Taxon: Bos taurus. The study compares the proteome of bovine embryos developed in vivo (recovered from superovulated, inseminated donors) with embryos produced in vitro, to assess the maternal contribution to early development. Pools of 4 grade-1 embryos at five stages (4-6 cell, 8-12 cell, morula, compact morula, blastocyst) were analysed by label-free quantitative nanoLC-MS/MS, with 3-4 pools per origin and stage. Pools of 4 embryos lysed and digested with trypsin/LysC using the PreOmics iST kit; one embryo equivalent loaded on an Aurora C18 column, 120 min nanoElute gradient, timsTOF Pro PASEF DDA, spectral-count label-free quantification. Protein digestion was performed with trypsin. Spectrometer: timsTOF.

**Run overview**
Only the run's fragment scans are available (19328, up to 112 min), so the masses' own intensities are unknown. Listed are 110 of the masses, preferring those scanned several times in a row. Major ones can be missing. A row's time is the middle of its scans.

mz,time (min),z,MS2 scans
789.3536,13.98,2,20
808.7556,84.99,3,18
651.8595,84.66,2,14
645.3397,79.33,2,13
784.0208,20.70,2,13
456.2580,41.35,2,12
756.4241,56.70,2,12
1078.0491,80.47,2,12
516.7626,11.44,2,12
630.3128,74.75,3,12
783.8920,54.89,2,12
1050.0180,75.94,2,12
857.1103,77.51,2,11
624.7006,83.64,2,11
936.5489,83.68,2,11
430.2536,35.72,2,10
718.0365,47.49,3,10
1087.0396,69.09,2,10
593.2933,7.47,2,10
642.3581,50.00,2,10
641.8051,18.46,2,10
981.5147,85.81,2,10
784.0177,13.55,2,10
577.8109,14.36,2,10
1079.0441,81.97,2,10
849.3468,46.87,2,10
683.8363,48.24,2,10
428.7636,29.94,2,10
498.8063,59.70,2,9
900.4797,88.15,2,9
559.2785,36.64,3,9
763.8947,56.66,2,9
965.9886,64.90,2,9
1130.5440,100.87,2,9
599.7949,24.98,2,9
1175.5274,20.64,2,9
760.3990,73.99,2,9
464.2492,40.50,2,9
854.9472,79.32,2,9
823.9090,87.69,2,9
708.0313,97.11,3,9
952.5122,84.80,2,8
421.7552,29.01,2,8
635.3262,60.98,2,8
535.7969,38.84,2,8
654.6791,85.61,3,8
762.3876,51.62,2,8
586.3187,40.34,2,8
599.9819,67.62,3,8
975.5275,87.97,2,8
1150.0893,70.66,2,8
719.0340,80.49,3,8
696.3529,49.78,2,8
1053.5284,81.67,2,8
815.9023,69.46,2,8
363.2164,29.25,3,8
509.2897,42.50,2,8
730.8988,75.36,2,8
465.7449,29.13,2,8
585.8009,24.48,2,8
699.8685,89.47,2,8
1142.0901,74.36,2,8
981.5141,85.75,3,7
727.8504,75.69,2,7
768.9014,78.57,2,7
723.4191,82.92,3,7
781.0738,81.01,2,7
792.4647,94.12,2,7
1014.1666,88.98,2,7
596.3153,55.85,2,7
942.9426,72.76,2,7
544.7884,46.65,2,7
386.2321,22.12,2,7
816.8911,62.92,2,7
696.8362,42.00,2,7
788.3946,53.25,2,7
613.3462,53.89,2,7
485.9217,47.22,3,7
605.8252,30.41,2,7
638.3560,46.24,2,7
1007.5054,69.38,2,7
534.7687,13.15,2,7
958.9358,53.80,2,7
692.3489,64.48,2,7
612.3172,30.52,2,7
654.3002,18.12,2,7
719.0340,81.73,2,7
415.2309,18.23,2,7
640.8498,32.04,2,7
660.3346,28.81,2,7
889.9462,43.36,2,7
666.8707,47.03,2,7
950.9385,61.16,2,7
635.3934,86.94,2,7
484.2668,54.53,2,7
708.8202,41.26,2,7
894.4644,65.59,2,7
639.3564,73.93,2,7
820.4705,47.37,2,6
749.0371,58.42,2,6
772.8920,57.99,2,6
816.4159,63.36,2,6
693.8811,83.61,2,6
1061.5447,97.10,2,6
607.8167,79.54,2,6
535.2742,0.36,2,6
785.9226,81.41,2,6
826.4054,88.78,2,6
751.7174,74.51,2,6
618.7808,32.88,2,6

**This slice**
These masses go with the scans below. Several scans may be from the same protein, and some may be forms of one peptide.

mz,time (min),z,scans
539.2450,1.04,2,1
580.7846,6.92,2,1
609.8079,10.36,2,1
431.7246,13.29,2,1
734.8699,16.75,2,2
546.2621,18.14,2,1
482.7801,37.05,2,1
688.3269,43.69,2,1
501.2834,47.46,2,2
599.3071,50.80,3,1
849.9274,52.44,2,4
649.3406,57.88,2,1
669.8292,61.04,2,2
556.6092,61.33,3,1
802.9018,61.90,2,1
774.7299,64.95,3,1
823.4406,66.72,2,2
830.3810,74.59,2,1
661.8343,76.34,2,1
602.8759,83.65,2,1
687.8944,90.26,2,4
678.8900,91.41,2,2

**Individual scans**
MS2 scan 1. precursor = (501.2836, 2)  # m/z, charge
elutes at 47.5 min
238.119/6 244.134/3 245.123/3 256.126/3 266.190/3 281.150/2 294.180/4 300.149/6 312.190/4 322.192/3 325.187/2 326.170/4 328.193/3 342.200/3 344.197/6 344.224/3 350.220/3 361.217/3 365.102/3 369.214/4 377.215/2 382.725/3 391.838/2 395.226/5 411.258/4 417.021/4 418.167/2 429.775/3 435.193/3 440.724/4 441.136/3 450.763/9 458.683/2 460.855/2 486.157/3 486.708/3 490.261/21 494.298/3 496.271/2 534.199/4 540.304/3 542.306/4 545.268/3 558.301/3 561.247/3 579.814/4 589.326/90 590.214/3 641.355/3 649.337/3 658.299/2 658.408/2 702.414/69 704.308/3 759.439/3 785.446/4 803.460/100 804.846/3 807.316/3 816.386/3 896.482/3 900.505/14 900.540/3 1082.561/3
Ions assigned:
mz,ion
589.326,y5
702.414,y6 +L
803.460,y7 +T
900.505,y8 +P
450.763,y8^2
300.149,b3 +TPT
785.446,y7-18
395.226,b4-18
294.180,internal PTL-18
312.190,internal PTL
Possible peptides:
1) TPTLEKQGK (0.95)
Source protein: Synaptonemal complex protein 3 (SYCP3, Q3T0E2)

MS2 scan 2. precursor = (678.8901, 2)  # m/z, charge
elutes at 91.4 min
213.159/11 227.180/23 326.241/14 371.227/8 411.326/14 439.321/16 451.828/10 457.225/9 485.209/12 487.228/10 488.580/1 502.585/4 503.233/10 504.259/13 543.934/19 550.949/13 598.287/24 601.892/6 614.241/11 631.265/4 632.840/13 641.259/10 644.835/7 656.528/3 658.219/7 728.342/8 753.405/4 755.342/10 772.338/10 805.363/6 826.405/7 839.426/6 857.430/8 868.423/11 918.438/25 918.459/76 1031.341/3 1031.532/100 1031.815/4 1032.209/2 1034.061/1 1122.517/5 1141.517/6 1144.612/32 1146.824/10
Ions assigned:
mz,ion
504.259,y4
805.363,y7 +D[Dehydrated]GF
918.459,y8 +L
1031.532,y9 +I
1144.612,y10 +L
213.159,b2 +VL
326.241,b3 +L
439.321,b4 +I
371.227,y3-18
487.228,y4-17
411.326,a4
Possible peptides:
1) VLLILD[Dehydrated]GFDELK (0.30)
Source protein: NACHT domain-containing protein (LOC100301263, G3N2C1), if the peptide is right

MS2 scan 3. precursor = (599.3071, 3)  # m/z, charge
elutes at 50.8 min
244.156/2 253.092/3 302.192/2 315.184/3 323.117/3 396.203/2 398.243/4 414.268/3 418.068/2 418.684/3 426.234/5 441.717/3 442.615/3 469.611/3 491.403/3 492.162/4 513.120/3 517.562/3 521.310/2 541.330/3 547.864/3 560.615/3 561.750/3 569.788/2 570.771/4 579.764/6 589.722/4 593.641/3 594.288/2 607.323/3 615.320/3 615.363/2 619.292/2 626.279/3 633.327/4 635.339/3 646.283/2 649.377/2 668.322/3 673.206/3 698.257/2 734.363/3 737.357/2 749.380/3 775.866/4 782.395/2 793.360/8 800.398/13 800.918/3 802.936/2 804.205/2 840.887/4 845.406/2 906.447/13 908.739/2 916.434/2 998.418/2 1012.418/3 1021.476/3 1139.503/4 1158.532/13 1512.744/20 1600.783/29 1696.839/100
Ions assigned:
mz,ion
633.327,y5
793.360,y6 +C[Carbamidomethyl]
906.447,y7 +I
1021.476,y8 +D
1158.532,y9 +H
579.764,y9^2
1512.744,y13
800.398,y14^2 +S
1696.839,y15 +P
668.322,b13^2
615.320,y5-18
570.771,y9-18^2
593.641,prec-17^3
253.092,internal HD
426.234,internal PSGAL
Possible peptides:
1) VPSGALIHDIC[Carbamidomethyl]GDWKK (0.99)
Source protein: NACHT domain-containing protein (LOC100301263, G3N2C1)

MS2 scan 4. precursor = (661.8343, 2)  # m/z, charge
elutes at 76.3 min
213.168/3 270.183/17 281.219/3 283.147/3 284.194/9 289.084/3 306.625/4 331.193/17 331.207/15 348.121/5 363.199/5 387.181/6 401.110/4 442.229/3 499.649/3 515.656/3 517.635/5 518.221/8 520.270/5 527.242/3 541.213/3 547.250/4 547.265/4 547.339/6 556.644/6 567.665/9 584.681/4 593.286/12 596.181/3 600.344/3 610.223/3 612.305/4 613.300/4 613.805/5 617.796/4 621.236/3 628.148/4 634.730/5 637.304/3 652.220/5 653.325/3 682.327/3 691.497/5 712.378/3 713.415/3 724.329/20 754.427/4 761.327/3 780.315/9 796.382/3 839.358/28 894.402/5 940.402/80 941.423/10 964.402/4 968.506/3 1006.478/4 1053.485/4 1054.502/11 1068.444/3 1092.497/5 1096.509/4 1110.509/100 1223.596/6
Ions assigned:
mz,ion
331.193,y3 +PSK
593.286,y5 +FD
724.329,y6 +M
839.358,y7 +D
940.402,y8 +T
1053.485,y9 +I
527.242,y9^2
1110.509,y10 +G
1223.596,y11 +L
612.305,y11^2
270.183,b3 +VLG
1092.497,y10-18
547.250,y10-17^2
712.378,b7-18
653.325,prec-17^2
284.194,internal LGI
348.121,internal TDM
Possible peptides:
1) VLGITDMFDPSK (0.99)
Source protein: Glia-derived nexin (SERPINE2, A0AAA9S3N0)

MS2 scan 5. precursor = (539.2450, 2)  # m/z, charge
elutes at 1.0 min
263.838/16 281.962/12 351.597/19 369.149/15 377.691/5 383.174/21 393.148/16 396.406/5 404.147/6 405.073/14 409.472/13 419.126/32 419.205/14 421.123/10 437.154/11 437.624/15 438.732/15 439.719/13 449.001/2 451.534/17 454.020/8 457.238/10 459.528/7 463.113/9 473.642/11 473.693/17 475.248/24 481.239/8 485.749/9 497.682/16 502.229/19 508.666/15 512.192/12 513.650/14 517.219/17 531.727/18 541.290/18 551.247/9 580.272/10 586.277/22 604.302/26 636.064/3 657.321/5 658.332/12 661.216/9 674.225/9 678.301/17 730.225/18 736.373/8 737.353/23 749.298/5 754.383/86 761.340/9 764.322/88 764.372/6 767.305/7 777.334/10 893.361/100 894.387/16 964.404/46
Ions assigned:
mz,ion
475.248,y4
604.302,y5 +E
764.322,y6 +C[Carbamidomethyl]
893.361,y7 +E
964.404,y8 +A
457.238,y4-18
586.277,y5-18
473.693,y8-18^2
Possible peptides:
1) LAEC[Carbamidomethyl]EEQAK (0.99)
Source protein: Staphylococcal nuclease domain-containing protein 1 (SND1, Q863B3)

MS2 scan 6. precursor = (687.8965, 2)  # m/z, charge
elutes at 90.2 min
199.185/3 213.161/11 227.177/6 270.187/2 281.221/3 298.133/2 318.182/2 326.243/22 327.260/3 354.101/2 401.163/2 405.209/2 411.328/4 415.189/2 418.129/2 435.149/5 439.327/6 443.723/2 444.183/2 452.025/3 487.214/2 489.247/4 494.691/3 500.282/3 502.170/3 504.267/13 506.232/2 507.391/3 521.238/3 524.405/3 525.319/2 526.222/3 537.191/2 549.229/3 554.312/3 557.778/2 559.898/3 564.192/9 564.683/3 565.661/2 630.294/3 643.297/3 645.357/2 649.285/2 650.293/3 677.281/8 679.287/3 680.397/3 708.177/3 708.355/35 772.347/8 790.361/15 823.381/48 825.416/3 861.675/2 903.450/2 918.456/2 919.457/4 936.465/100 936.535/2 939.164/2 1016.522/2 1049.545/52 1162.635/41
Ions assigned:
mz,ion
504.267,y4
708.355,y6 +GF
823.381,y7 +D
936.465,y8 +L
1049.545,y9 +I
1162.635,y10 +L
213.161,b2 +VL
326.243,b3 +L
439.327,b4 +I
918.456,y8-18
227.177,internal LL
435.149,internal DGFD
Possible peptides:
1) VLLILDGFDELK (0.99)
Source protein: NACHT domain-containing protein (LOC100301263, G3N2C1)

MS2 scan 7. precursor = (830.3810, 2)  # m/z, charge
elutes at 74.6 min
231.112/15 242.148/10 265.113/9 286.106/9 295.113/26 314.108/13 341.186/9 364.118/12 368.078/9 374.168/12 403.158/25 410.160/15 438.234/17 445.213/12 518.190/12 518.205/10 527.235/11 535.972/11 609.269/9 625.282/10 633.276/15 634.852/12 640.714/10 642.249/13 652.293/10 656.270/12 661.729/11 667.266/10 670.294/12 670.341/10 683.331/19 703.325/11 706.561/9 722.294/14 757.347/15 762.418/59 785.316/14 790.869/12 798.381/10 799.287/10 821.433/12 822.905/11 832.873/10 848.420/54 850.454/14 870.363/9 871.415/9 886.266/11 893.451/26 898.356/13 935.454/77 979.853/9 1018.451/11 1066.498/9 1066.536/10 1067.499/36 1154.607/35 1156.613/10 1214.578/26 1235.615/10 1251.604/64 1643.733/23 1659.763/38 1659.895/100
Ions assigned:
mz,ion
438.234,y3 +YQK
762.418,y6 +PNL
893.451,y7 +M
1251.604,y10 +PFN
683.331,y11^2 +N
295.113,b2 +FM[Oxidation]
898.356,b7
231.112,b2-64
870.363,a7
798.381,prec-64^2
1659.763,prec
Possible peptides:
1) FM[Oxidation]NPFNMPNLYQK (0.90)
Source protein: Stress-induced-phosphoprotein 1 (STIP1, Q3ZBZ8)

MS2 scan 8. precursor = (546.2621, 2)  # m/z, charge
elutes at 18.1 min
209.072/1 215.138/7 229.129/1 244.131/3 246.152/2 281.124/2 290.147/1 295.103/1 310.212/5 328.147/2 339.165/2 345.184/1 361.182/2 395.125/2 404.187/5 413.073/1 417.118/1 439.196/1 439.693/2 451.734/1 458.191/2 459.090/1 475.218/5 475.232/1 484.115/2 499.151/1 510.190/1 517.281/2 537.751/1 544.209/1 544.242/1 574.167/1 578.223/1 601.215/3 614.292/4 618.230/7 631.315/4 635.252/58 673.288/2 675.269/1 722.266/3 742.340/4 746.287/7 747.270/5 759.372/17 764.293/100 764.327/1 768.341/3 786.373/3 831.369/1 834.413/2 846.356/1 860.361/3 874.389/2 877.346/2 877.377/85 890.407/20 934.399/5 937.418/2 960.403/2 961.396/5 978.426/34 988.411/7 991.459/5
Ions assigned:
mz,ion
246.152,y2 +AR
361.182,y3 +D
475.232,y4 +N
635.252,y5 +C[Carbamidomethyl]
764.293,y6 +E
877.377,y7 +I
439.196,y7^2
978.426,y8 +T
215.138,b2 +LT
846.356,b7
229.129,y2-17
458.191,y4-17
618.230,y5-17
746.287,y6-18
747.270,y6-17
860.361,y7-17
960.403,y8-18
961.396,y8-17
310.212,b3-18
537.751,prec-17^2
Possible peptides:
1) LTIEC[Carbamidomethyl]NDAR (0.99)
Source protein: NACHT domain-containing protein (LOC100301263, G3N2C1)
Likely interfering peptide: VTMQNLNDR (2+), giving y3 404.187, y5 631.315, y6 759.372, y7 890.407, y8 991.459

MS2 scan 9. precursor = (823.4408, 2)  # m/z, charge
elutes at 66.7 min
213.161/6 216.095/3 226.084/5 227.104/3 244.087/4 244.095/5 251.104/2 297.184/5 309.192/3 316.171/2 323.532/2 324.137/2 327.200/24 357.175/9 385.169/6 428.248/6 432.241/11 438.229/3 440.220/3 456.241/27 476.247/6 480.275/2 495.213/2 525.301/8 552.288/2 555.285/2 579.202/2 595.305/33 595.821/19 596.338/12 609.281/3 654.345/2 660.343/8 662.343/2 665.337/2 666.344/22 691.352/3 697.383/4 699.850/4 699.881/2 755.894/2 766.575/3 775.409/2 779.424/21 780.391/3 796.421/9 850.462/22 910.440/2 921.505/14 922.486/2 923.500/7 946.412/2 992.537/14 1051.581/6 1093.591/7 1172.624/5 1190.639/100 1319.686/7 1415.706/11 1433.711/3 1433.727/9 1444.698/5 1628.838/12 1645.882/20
Ions assigned:
mz,ion
432.241,y4
595.305,y5 +Y
666.344,y6 +A
779.424,y7 +L
850.462,y8 +A
921.505,y9 +A
992.537,y10 +A
1093.591,y11 +T
1190.639,y12 +P
595.821,y12^2
1319.686,y13 +E
660.343,y13^2
1433.727,y14 +N
213.161,b2 +VI
327.200,b3 +N
456.241,b4 +E
654.345,b6 +PT
796.421,b8 +AA
1051.581,b11 +ALA
1172.624,y12-18
1415.706,y14-18
309.192,b3-18
438.229,b4-18
428.248,a4
1645.882,prec
227.104,internal EP
357.175,internal INE
525.301,internal PTAAAL
Possible peptides:
1) VINEPTAAALAYGLDK (0.99)
Source protein: Stress-70 protein, mitochondrial (HSPA9, Q3ZCH0)

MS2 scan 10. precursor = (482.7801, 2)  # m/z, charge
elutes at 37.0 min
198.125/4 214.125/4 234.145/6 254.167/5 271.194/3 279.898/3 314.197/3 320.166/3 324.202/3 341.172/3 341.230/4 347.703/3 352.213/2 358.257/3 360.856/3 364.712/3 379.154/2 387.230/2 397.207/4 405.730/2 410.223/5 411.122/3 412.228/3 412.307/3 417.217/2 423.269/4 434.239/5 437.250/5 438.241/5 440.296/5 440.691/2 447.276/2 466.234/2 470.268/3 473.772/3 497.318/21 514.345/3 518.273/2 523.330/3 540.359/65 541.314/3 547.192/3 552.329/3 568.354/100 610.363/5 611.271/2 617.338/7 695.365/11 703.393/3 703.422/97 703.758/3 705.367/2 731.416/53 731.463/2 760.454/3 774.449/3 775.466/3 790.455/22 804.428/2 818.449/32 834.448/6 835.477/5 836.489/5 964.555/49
Ions assigned:
mz,ion
234.145,y2 +SK
397.207,y3 +Y
695.365,y7
341.230,b3 +IRA
440.296,b4 +V
497.318,b5 +G
568.354,b6 +A
731.416,b7 +Y
818.449,b8 +S
834.448,y8-17
324.202,b3-17
423.269,b4-17
540.359,a6
703.422,a7
790.455,a8
473.772,prec-18^2
964.555,prec
Possible peptides:
1) IRAVGAYSK (0.99)
Source protein: Protease 1 (P15636, Achromobacter lyticus), a common contaminant

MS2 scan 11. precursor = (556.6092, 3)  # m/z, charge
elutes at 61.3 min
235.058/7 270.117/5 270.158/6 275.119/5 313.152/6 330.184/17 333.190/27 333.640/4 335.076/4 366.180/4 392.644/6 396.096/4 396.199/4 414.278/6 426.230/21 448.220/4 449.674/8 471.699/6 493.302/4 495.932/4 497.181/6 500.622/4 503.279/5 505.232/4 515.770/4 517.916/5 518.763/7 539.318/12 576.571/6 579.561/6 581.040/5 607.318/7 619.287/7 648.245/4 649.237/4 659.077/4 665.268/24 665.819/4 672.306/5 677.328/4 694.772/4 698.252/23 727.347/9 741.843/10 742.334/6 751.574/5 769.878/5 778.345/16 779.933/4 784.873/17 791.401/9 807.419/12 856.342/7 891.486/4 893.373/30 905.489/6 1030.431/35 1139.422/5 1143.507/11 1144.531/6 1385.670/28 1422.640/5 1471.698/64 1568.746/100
Compared with scan 3, the neutral mass is about 128.09 Da lighter. Moved by the same mass: scan 3's y5 to 505.232 (y4 here), y6 to 665.268 (y5 here), y7 to 778.345 (y6 here), y8 to 893.373 (y7 here), y9 to 1030.431 (y8 here).
Ions assigned:
mz,ion
333.190,y2 +WK
448.220,y3 +D
505.232,y4 +G
665.268,y5 +C[Carbamidomethyl]
778.345,y6 +I
893.373,y7 +D
1030.431,y8 +H
1143.507,y9 +I
1471.698,y13
1568.746,y14 +P
784.873,y14^2
648.245,y5-17
727.347,y13-18^2
426.230,internal PSGAL
539.318,internal PSGALI
Possible peptides:
1) VPSGALIHDIC[Carbamidomethyl]GDWK (0.99)
Source protein: NACHT domain-containing protein (LOC100301263, G3N2C1)

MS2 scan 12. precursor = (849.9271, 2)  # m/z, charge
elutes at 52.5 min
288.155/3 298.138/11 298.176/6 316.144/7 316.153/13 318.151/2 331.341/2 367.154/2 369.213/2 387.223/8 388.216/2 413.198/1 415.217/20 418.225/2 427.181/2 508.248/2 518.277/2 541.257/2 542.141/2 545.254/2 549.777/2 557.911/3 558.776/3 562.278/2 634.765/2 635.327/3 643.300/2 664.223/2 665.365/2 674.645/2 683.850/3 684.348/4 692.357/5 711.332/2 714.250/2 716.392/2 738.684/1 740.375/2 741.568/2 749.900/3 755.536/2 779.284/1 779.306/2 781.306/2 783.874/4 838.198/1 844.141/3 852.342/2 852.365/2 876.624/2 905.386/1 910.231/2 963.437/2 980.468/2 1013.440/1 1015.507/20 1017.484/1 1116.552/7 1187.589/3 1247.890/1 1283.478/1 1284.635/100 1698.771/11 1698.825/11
Ions assigned:
mz,ion
562.278,y5
1015.507,y9
508.248,y9^2
1116.552,y10 +T
558.776,y10^2
1187.589,y11 +A
1284.635,y12 +P
692.357,y13^2 +V
316.153,b3 +DSL
415.217,b4 +V
684.348,b7 +PAT
545.254,y5-17
549.777,y10-18^2
683.850,y13-17^2
740.375,y14-17^2
298.138,b3-18
288.155,a3
387.223,a4
369.213,internal VPAT
711.332,internal PENIQE
Possible peptides:
1) DSLVPATPENIQEASK (0.90)
Source protein: Inter-alpha-trypsin inhibitor heavy chain H3 (ITIH3, P56652)

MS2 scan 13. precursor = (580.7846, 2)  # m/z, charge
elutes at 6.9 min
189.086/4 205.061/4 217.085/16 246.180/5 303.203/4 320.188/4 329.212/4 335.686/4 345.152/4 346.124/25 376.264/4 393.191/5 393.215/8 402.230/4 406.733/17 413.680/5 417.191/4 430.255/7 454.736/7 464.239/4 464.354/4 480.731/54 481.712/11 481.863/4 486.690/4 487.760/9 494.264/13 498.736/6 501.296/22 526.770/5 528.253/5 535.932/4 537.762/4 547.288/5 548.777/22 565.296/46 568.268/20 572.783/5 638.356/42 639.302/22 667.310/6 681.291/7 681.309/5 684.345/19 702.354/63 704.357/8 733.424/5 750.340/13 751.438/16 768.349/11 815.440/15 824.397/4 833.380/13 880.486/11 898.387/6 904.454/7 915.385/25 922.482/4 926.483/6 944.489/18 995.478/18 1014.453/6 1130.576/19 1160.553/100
Ions assigned:
mz,ion
246.180,y2 +VK
393.215,y3 +M[Oxidation]
494.264,y4 +T
565.296,y5 +A
702.354,y6 +H
815.440,y7 +L
944.489,y8 +E
346.124,b3 +SEE
667.310,b6 +LHA
768.349,b7 +T
915.385,b8 +M[Oxidation]
1014.453,b9 +V
547.288,y5-18
638.356,y6-64
684.345,y6-18
880.486,y8-64
926.483,y8-18
750.340,b7-18
189.086,a2
1160.553,prec
Possible peptides:
1) SEELHATM[Oxidation]VK (0.99)
Source protein: Uterine milk protein (P46201)

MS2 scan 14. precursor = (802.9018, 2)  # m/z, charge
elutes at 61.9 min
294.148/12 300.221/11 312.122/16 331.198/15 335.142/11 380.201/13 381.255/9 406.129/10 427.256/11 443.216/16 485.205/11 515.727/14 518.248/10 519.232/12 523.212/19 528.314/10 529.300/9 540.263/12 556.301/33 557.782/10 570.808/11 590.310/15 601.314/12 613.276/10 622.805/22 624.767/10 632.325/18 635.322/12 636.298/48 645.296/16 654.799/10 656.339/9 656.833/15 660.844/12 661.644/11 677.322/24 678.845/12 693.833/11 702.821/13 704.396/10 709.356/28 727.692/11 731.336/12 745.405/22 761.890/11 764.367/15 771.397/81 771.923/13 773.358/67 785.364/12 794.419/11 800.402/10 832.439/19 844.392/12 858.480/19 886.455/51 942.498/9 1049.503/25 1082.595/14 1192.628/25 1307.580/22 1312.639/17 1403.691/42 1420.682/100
Ions assigned:
mz,ion
294.148,y2 +M[Oxidation]K
523.212,y4 +ND
636.298,y5 +L
773.358,y6 +H
886.455,y7 +L
1049.503,y8 +Y
1307.580,y10 +EE
1420.682,y11 +I
427.256,b4
556.301,b5 +E
832.439,b7 +YL
1082.595,b9 +HL
656.339,b11^2 +ND
645.296,y10-18^2
590.310,b10-17^2
Possible peptides:
1) AIIEEYLHLNDM[Oxidation]K (0.99)
Source protein: Eukaryotic translation initiation factor 4 gamma 1 (EIF4G1, F1MX04)

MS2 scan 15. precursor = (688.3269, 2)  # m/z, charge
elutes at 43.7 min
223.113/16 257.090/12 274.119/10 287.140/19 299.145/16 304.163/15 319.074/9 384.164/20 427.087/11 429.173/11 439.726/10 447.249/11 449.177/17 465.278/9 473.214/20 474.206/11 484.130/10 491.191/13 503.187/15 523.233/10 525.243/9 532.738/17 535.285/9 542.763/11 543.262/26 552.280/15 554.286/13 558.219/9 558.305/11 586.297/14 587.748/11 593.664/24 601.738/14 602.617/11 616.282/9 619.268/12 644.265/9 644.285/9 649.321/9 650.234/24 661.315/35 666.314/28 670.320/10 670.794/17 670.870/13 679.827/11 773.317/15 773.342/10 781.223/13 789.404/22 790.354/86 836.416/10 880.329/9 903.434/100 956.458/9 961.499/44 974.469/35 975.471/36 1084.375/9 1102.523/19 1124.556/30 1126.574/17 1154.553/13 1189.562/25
Ions assigned:
mz,ion
304.163,y2 +ER
661.315,y5 +EVE
790.354,y6 +E
903.434,y7 +L
974.469,y8 +A
1102.523,y9 +Q
1189.562,y10 +S
274.119,b2 +WS
473.214,b4 +QA
586.297,b5 +L
287.140,y2-17
644.285,y5-17
773.342,y6-17
956.458,y8-18
542.763,y9-18^2
543.262,y9-17^2
384.164,b3-18
558.305,a5
679.827,prec-17^2
975.471,y8 iso1
Possible peptides:
1) WSQALEEVEER (0.99)
Source protein: Prominin 2 (PROM2, E1BM92)

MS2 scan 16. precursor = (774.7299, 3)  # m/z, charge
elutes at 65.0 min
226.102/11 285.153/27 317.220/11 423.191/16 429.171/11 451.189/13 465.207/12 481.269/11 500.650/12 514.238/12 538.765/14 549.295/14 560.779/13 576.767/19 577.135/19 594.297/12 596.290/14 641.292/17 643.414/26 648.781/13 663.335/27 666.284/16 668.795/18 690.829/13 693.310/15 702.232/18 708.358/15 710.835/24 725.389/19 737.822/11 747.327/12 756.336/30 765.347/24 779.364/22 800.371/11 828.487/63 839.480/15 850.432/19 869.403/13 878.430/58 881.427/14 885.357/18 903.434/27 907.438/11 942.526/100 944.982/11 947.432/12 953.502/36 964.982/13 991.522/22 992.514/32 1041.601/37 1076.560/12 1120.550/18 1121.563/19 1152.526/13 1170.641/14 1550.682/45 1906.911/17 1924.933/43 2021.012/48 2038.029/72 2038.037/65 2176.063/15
Ions assigned:
mz,ion
317.220,y3 +GLK
643.414,y6 +NVI
828.487,y8 +GQ
942.526,y9 +N
1041.601,y10 +V
1170.641,y11 +E
1924.933,y17
2038.037,y18 +L
285.153,b3 +NGL
992.514,b9
1152.526,b10 +C[Carbamidomethyl]
576.767,b10^2
641.292,b11^2 +E
690.829,b12^2 +V
2176.063,b20
903.434,y16-18^2
1906.911,y17-18
2021.012,y18-17
481.269,b5-18
Possible peptides:
1) NGLLTEHNIC[Carbamidomethyl]EVNGQNVIGLK (0.99)
Source protein: Syndecan binding protein (SDCBP, A0AAA9SP21)

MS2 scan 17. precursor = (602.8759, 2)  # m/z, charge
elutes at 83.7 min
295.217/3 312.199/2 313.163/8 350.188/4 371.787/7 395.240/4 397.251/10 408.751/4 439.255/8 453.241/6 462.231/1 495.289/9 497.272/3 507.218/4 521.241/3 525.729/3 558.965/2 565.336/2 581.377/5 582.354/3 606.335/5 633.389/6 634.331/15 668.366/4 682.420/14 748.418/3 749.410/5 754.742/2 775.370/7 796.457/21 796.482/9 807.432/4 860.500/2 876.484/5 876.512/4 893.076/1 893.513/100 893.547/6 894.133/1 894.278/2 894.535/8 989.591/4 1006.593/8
Ions assigned:
mz,ion
893.513,y7
1006.593,y8 +I
876.484,y7-17
989.591,y8-17
495.289,y8-17^2
Possible peptides:
1) VVINFKKTQK (0.60)
Source protein: Cordon-bleu WH2 repeat protein like 1 (COBLL1, A0A3Q1NNE9), if the peptide is right

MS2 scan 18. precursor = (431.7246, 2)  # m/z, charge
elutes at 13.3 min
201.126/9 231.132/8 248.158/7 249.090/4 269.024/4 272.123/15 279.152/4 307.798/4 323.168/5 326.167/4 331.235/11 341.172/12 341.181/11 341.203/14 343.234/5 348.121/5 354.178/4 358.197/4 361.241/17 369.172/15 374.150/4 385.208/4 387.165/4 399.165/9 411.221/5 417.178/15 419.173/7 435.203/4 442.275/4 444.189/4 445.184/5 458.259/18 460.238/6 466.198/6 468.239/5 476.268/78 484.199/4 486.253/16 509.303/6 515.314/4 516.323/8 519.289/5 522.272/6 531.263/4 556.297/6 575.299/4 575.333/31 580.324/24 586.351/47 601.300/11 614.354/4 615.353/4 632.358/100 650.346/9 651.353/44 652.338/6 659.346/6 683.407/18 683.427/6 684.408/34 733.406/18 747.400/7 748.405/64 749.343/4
Ions assigned:
mz,ion
248.158,y2 +TK
361.241,y3 +L
476.268,y4 +D
575.333,y5 +V
632.358,y6 +G
733.406,y7 +T
231.132,y2-17
343.234,y3-18
458.259,y4-18
614.354,y6-18
358.197,y7-18^2
369.172,b4-18
484.199,b5-18
272.123,internal GVD
385.208,internal GVDL
Possible peptides:
1) ETGVDLTK (0.90)
Source protein: Stress-70 protein, mitochondrial (HSPA9, Q3ZCH0)

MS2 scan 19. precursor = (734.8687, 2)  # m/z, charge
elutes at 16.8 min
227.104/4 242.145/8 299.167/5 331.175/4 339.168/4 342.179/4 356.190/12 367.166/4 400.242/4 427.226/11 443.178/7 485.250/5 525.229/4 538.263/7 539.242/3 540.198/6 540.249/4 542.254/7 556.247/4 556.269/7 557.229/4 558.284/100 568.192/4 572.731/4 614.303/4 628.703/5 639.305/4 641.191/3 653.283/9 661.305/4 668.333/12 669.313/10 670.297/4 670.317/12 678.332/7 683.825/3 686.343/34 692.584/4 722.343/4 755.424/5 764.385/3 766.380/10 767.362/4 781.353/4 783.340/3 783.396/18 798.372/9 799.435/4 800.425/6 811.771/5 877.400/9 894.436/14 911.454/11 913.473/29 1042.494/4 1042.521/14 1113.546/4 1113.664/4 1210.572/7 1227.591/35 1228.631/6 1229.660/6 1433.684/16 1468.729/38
Ions assigned:
mz,ion
558.284,y5
686.343,y6 +Q
799.435,y7 +I
913.473,y8 +N
1042.521,y9 +E
1113.546,y10 +A
1227.591,y11 +N
614.303,y11^2
678.332,y12^2 +Q
242.145,b2 +IQ
356.190,b3 +N
427.226,b4 +A
556.269,b5 +E
670.317,b6 +N
783.396,b7 +I
911.454,b8 +Q
668.333,y6-18
669.313,y6-17
1210.572,y11-17
339.168,b3-17
538.263,b5-18
539.242,b5-17
653.283,b6-17
766.380,b7-17
894.436,b8-17
1468.729,prec
Possible peptides:
1) IQNAENIQPGEQK (0.99)
Source protein: Eukaryotic translation initiation factor 4 gamma 1 (EIF4G1, F1MX04)

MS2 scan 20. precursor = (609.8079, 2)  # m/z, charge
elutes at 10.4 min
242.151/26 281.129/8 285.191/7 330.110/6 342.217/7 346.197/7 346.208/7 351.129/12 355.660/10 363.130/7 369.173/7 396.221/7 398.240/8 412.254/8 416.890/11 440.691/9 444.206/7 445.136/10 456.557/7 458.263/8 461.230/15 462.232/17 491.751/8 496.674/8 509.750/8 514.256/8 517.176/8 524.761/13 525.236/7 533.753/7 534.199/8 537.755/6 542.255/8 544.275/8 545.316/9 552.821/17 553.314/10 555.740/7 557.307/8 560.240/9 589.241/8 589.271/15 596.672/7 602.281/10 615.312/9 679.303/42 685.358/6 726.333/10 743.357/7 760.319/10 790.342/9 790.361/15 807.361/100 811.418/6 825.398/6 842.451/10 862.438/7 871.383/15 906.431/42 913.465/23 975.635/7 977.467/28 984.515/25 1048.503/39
Ions assigned:
mz,ion
346.208,y3 +QAK
461.230,y4 +D
679.303,y6 +AM[Oxidation]
807.361,y7 +Q
906.431,y8 +V
977.467,y9 +A
1048.503,y10 +A
524.761,y10^2
242.151,b3 +AVA
412.254,b5 +AV
444.206,y4-17
790.342,y7-17
913.465,y9-64
Possible peptides:
1) AVAAVQAM[Oxidation]DQAK (0.99)
Source protein: RNA helicase (DHX58, G3N268)

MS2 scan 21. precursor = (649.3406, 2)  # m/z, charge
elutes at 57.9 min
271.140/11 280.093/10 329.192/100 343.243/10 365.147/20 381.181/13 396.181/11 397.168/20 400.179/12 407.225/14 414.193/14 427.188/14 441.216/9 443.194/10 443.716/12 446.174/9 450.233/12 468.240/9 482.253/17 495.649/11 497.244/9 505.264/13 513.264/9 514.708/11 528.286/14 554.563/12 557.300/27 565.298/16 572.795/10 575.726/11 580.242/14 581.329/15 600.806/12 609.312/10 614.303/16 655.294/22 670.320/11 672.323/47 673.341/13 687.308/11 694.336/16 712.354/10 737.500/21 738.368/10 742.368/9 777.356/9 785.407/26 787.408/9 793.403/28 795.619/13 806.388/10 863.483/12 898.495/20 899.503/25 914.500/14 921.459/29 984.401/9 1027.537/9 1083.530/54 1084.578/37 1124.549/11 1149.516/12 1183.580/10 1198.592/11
Ions assigned:
mz,ion
329.192,y3 +PGR
557.300,y5 +LD
672.323,y6 +D
785.407,y7 +L
898.495,y8 +L
1027.537,y9 +E
1198.592,y11 +NG
271.140,b3 +VNG
400.179,b4 +E
513.264,b5 +L
427.188,y4-17
655.294,y6-17
505.264,y9-18^2
609.312,b6-17
414.193,internal NGEL
Possible peptides:
1) VNGELLDLDPGR (0.99)
Source protein: Epithelial cell adhesion molecule (EPCAM, Q3T0L5)
Likely interfering peptide: VLYQVEGFVDK (2+), giving y5 565.298, y6 694.336, y7 793.403, y8 921.459

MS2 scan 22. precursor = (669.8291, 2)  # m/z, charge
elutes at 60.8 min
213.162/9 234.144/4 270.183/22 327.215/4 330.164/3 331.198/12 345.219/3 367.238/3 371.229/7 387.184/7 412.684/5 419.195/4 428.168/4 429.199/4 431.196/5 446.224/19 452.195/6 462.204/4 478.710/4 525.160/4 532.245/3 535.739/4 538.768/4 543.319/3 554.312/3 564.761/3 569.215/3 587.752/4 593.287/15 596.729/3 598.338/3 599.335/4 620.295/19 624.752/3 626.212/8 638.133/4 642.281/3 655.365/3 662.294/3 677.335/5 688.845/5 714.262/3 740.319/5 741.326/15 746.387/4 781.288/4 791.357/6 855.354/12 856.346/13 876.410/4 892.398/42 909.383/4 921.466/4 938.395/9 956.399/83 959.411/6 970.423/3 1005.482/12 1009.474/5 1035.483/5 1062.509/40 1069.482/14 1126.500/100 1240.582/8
Relative to scan 4, this peptide measures about 15.99 Da heavier. The peaks in common include scan 4's b3, y3 and y5. Moved by the same mass: scan 4's y6 to 740.319, y7 to 855.354, y8 to 956.399, y9 to 1069.482, y10 to 1126.500.
Ions assigned:
mz,ion
234.144,y2 +SK
331.198,y3 +P
446.224,y4 +D
593.287,y5 +F
740.319,y6 +M[Oxidation]
855.354,y7 +D
956.399,y8 +T
478.710,y8^2
1069.482,y9 +I
1126.500,y10 +G
620.295,y11^2 +L
213.162,b2 +VL
270.183,b3 +G
599.335,b6 +ITD
746.387,b7 +M[Oxidation]
429.199,y4-17
791.357,y7-64
892.398,y8-64
938.395,y8-18
1005.482,y9-64
1062.509,y10-64
330.164,internal ITD
387.184,internal GITD
525.160,internal DM[Oxidation]FD
Possible peptides:
1) VLGITDM[Oxidation]FDPSK (0.99)
Source protein: Glia-derived nexin (SERPINE2, A0AAA9S3N0)

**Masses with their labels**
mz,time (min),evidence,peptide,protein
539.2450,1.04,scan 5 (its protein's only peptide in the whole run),LAEC[Carbamidomethyl]EEQAK,SND1 (rests on one peptide)
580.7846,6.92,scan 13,SEELHATM[Oxidation]VK,Uterine milk protein (P46201)
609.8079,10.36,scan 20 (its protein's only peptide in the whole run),AVAAVQAM[Oxidation]DQAK,DHX58 (rests on one peptide)
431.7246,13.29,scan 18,ETGVDLTK,HSPA9
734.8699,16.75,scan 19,IQNAENIQPGEQK,EIF4G1
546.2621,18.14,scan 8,LTIEC[Carbamidomethyl]NDAR,NACHT domain-containing protein (G3N2C1)
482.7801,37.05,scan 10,IRAVGAYSK,"Protease 1 (P15636) of Achromobacter lyticus, a contaminant"
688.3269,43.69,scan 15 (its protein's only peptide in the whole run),WSQALEEVEER,PROM2 (rests on one peptide)
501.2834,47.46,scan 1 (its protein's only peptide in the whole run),TPTLEKQGK,SYCP3 (rests on one peptide)
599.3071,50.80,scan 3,VPSGALIHDIC[Carbamidomethyl]GDWKK,NACHT domain-containing protein (G3N2C1)
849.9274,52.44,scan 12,DSLVPATPENIQEASK,ITIH3
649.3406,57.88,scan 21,VNGELLDLDPGR,EPCAM
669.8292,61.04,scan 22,VLGITDM[Oxidation]FDPSK,SERPINE2
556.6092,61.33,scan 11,VPSGALIHDIC[Carbamidomethyl]GDWK,NACHT domain-containing protein (G3N2C1)
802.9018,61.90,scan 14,AIIEEYLHLNDM[Oxidation]K,EIF4G1
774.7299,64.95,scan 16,NGLLTEHNIC[Carbamidomethyl]EVNGQNVIGLK,SDCBP
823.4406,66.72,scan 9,VINEPTAAALAYGLDK,HSPA9
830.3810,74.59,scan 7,FM[Oxidation]NPFNMPNLYQK,STIP1
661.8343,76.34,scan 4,VLGITDMFDPSK,SERPINE2
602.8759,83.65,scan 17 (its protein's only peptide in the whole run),VVINFKKTQK (uncertain),"COBLL1, if the peptide is right (rests on one peptide)"
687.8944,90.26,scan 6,VLLILDGFDELK,NACHT domain-containing protein (G3N2C1)
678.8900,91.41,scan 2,VLLILD[Dehydrated]GFDELK (only a guess),"NACHT domain-containing protein (G3N2C1), if the peptide is right"

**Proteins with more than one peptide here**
- Scans 3, 6, 8 and 11: 4 peptides of NACHT domain-containing protein (LOC100301263, G3N2C1). These scans cover residues 149-176 and 918-926 of its 937 residues. Scan 2 may belong here too.
- Scans 9 and 18: 2 peptides of Stress-70 protein, mitochondrial (HSPA9, Q3ZCH0). These scans cover residues 219-234 and 293-300 of its 679 residues.
- Scans 14 and 19: 2 peptides of Eukaryotic translation initiation factor 4 gamma 1 (EIF4G1, F1MX04). These scans cover residues 588-600 and 1255-1267 of its 1607 residues.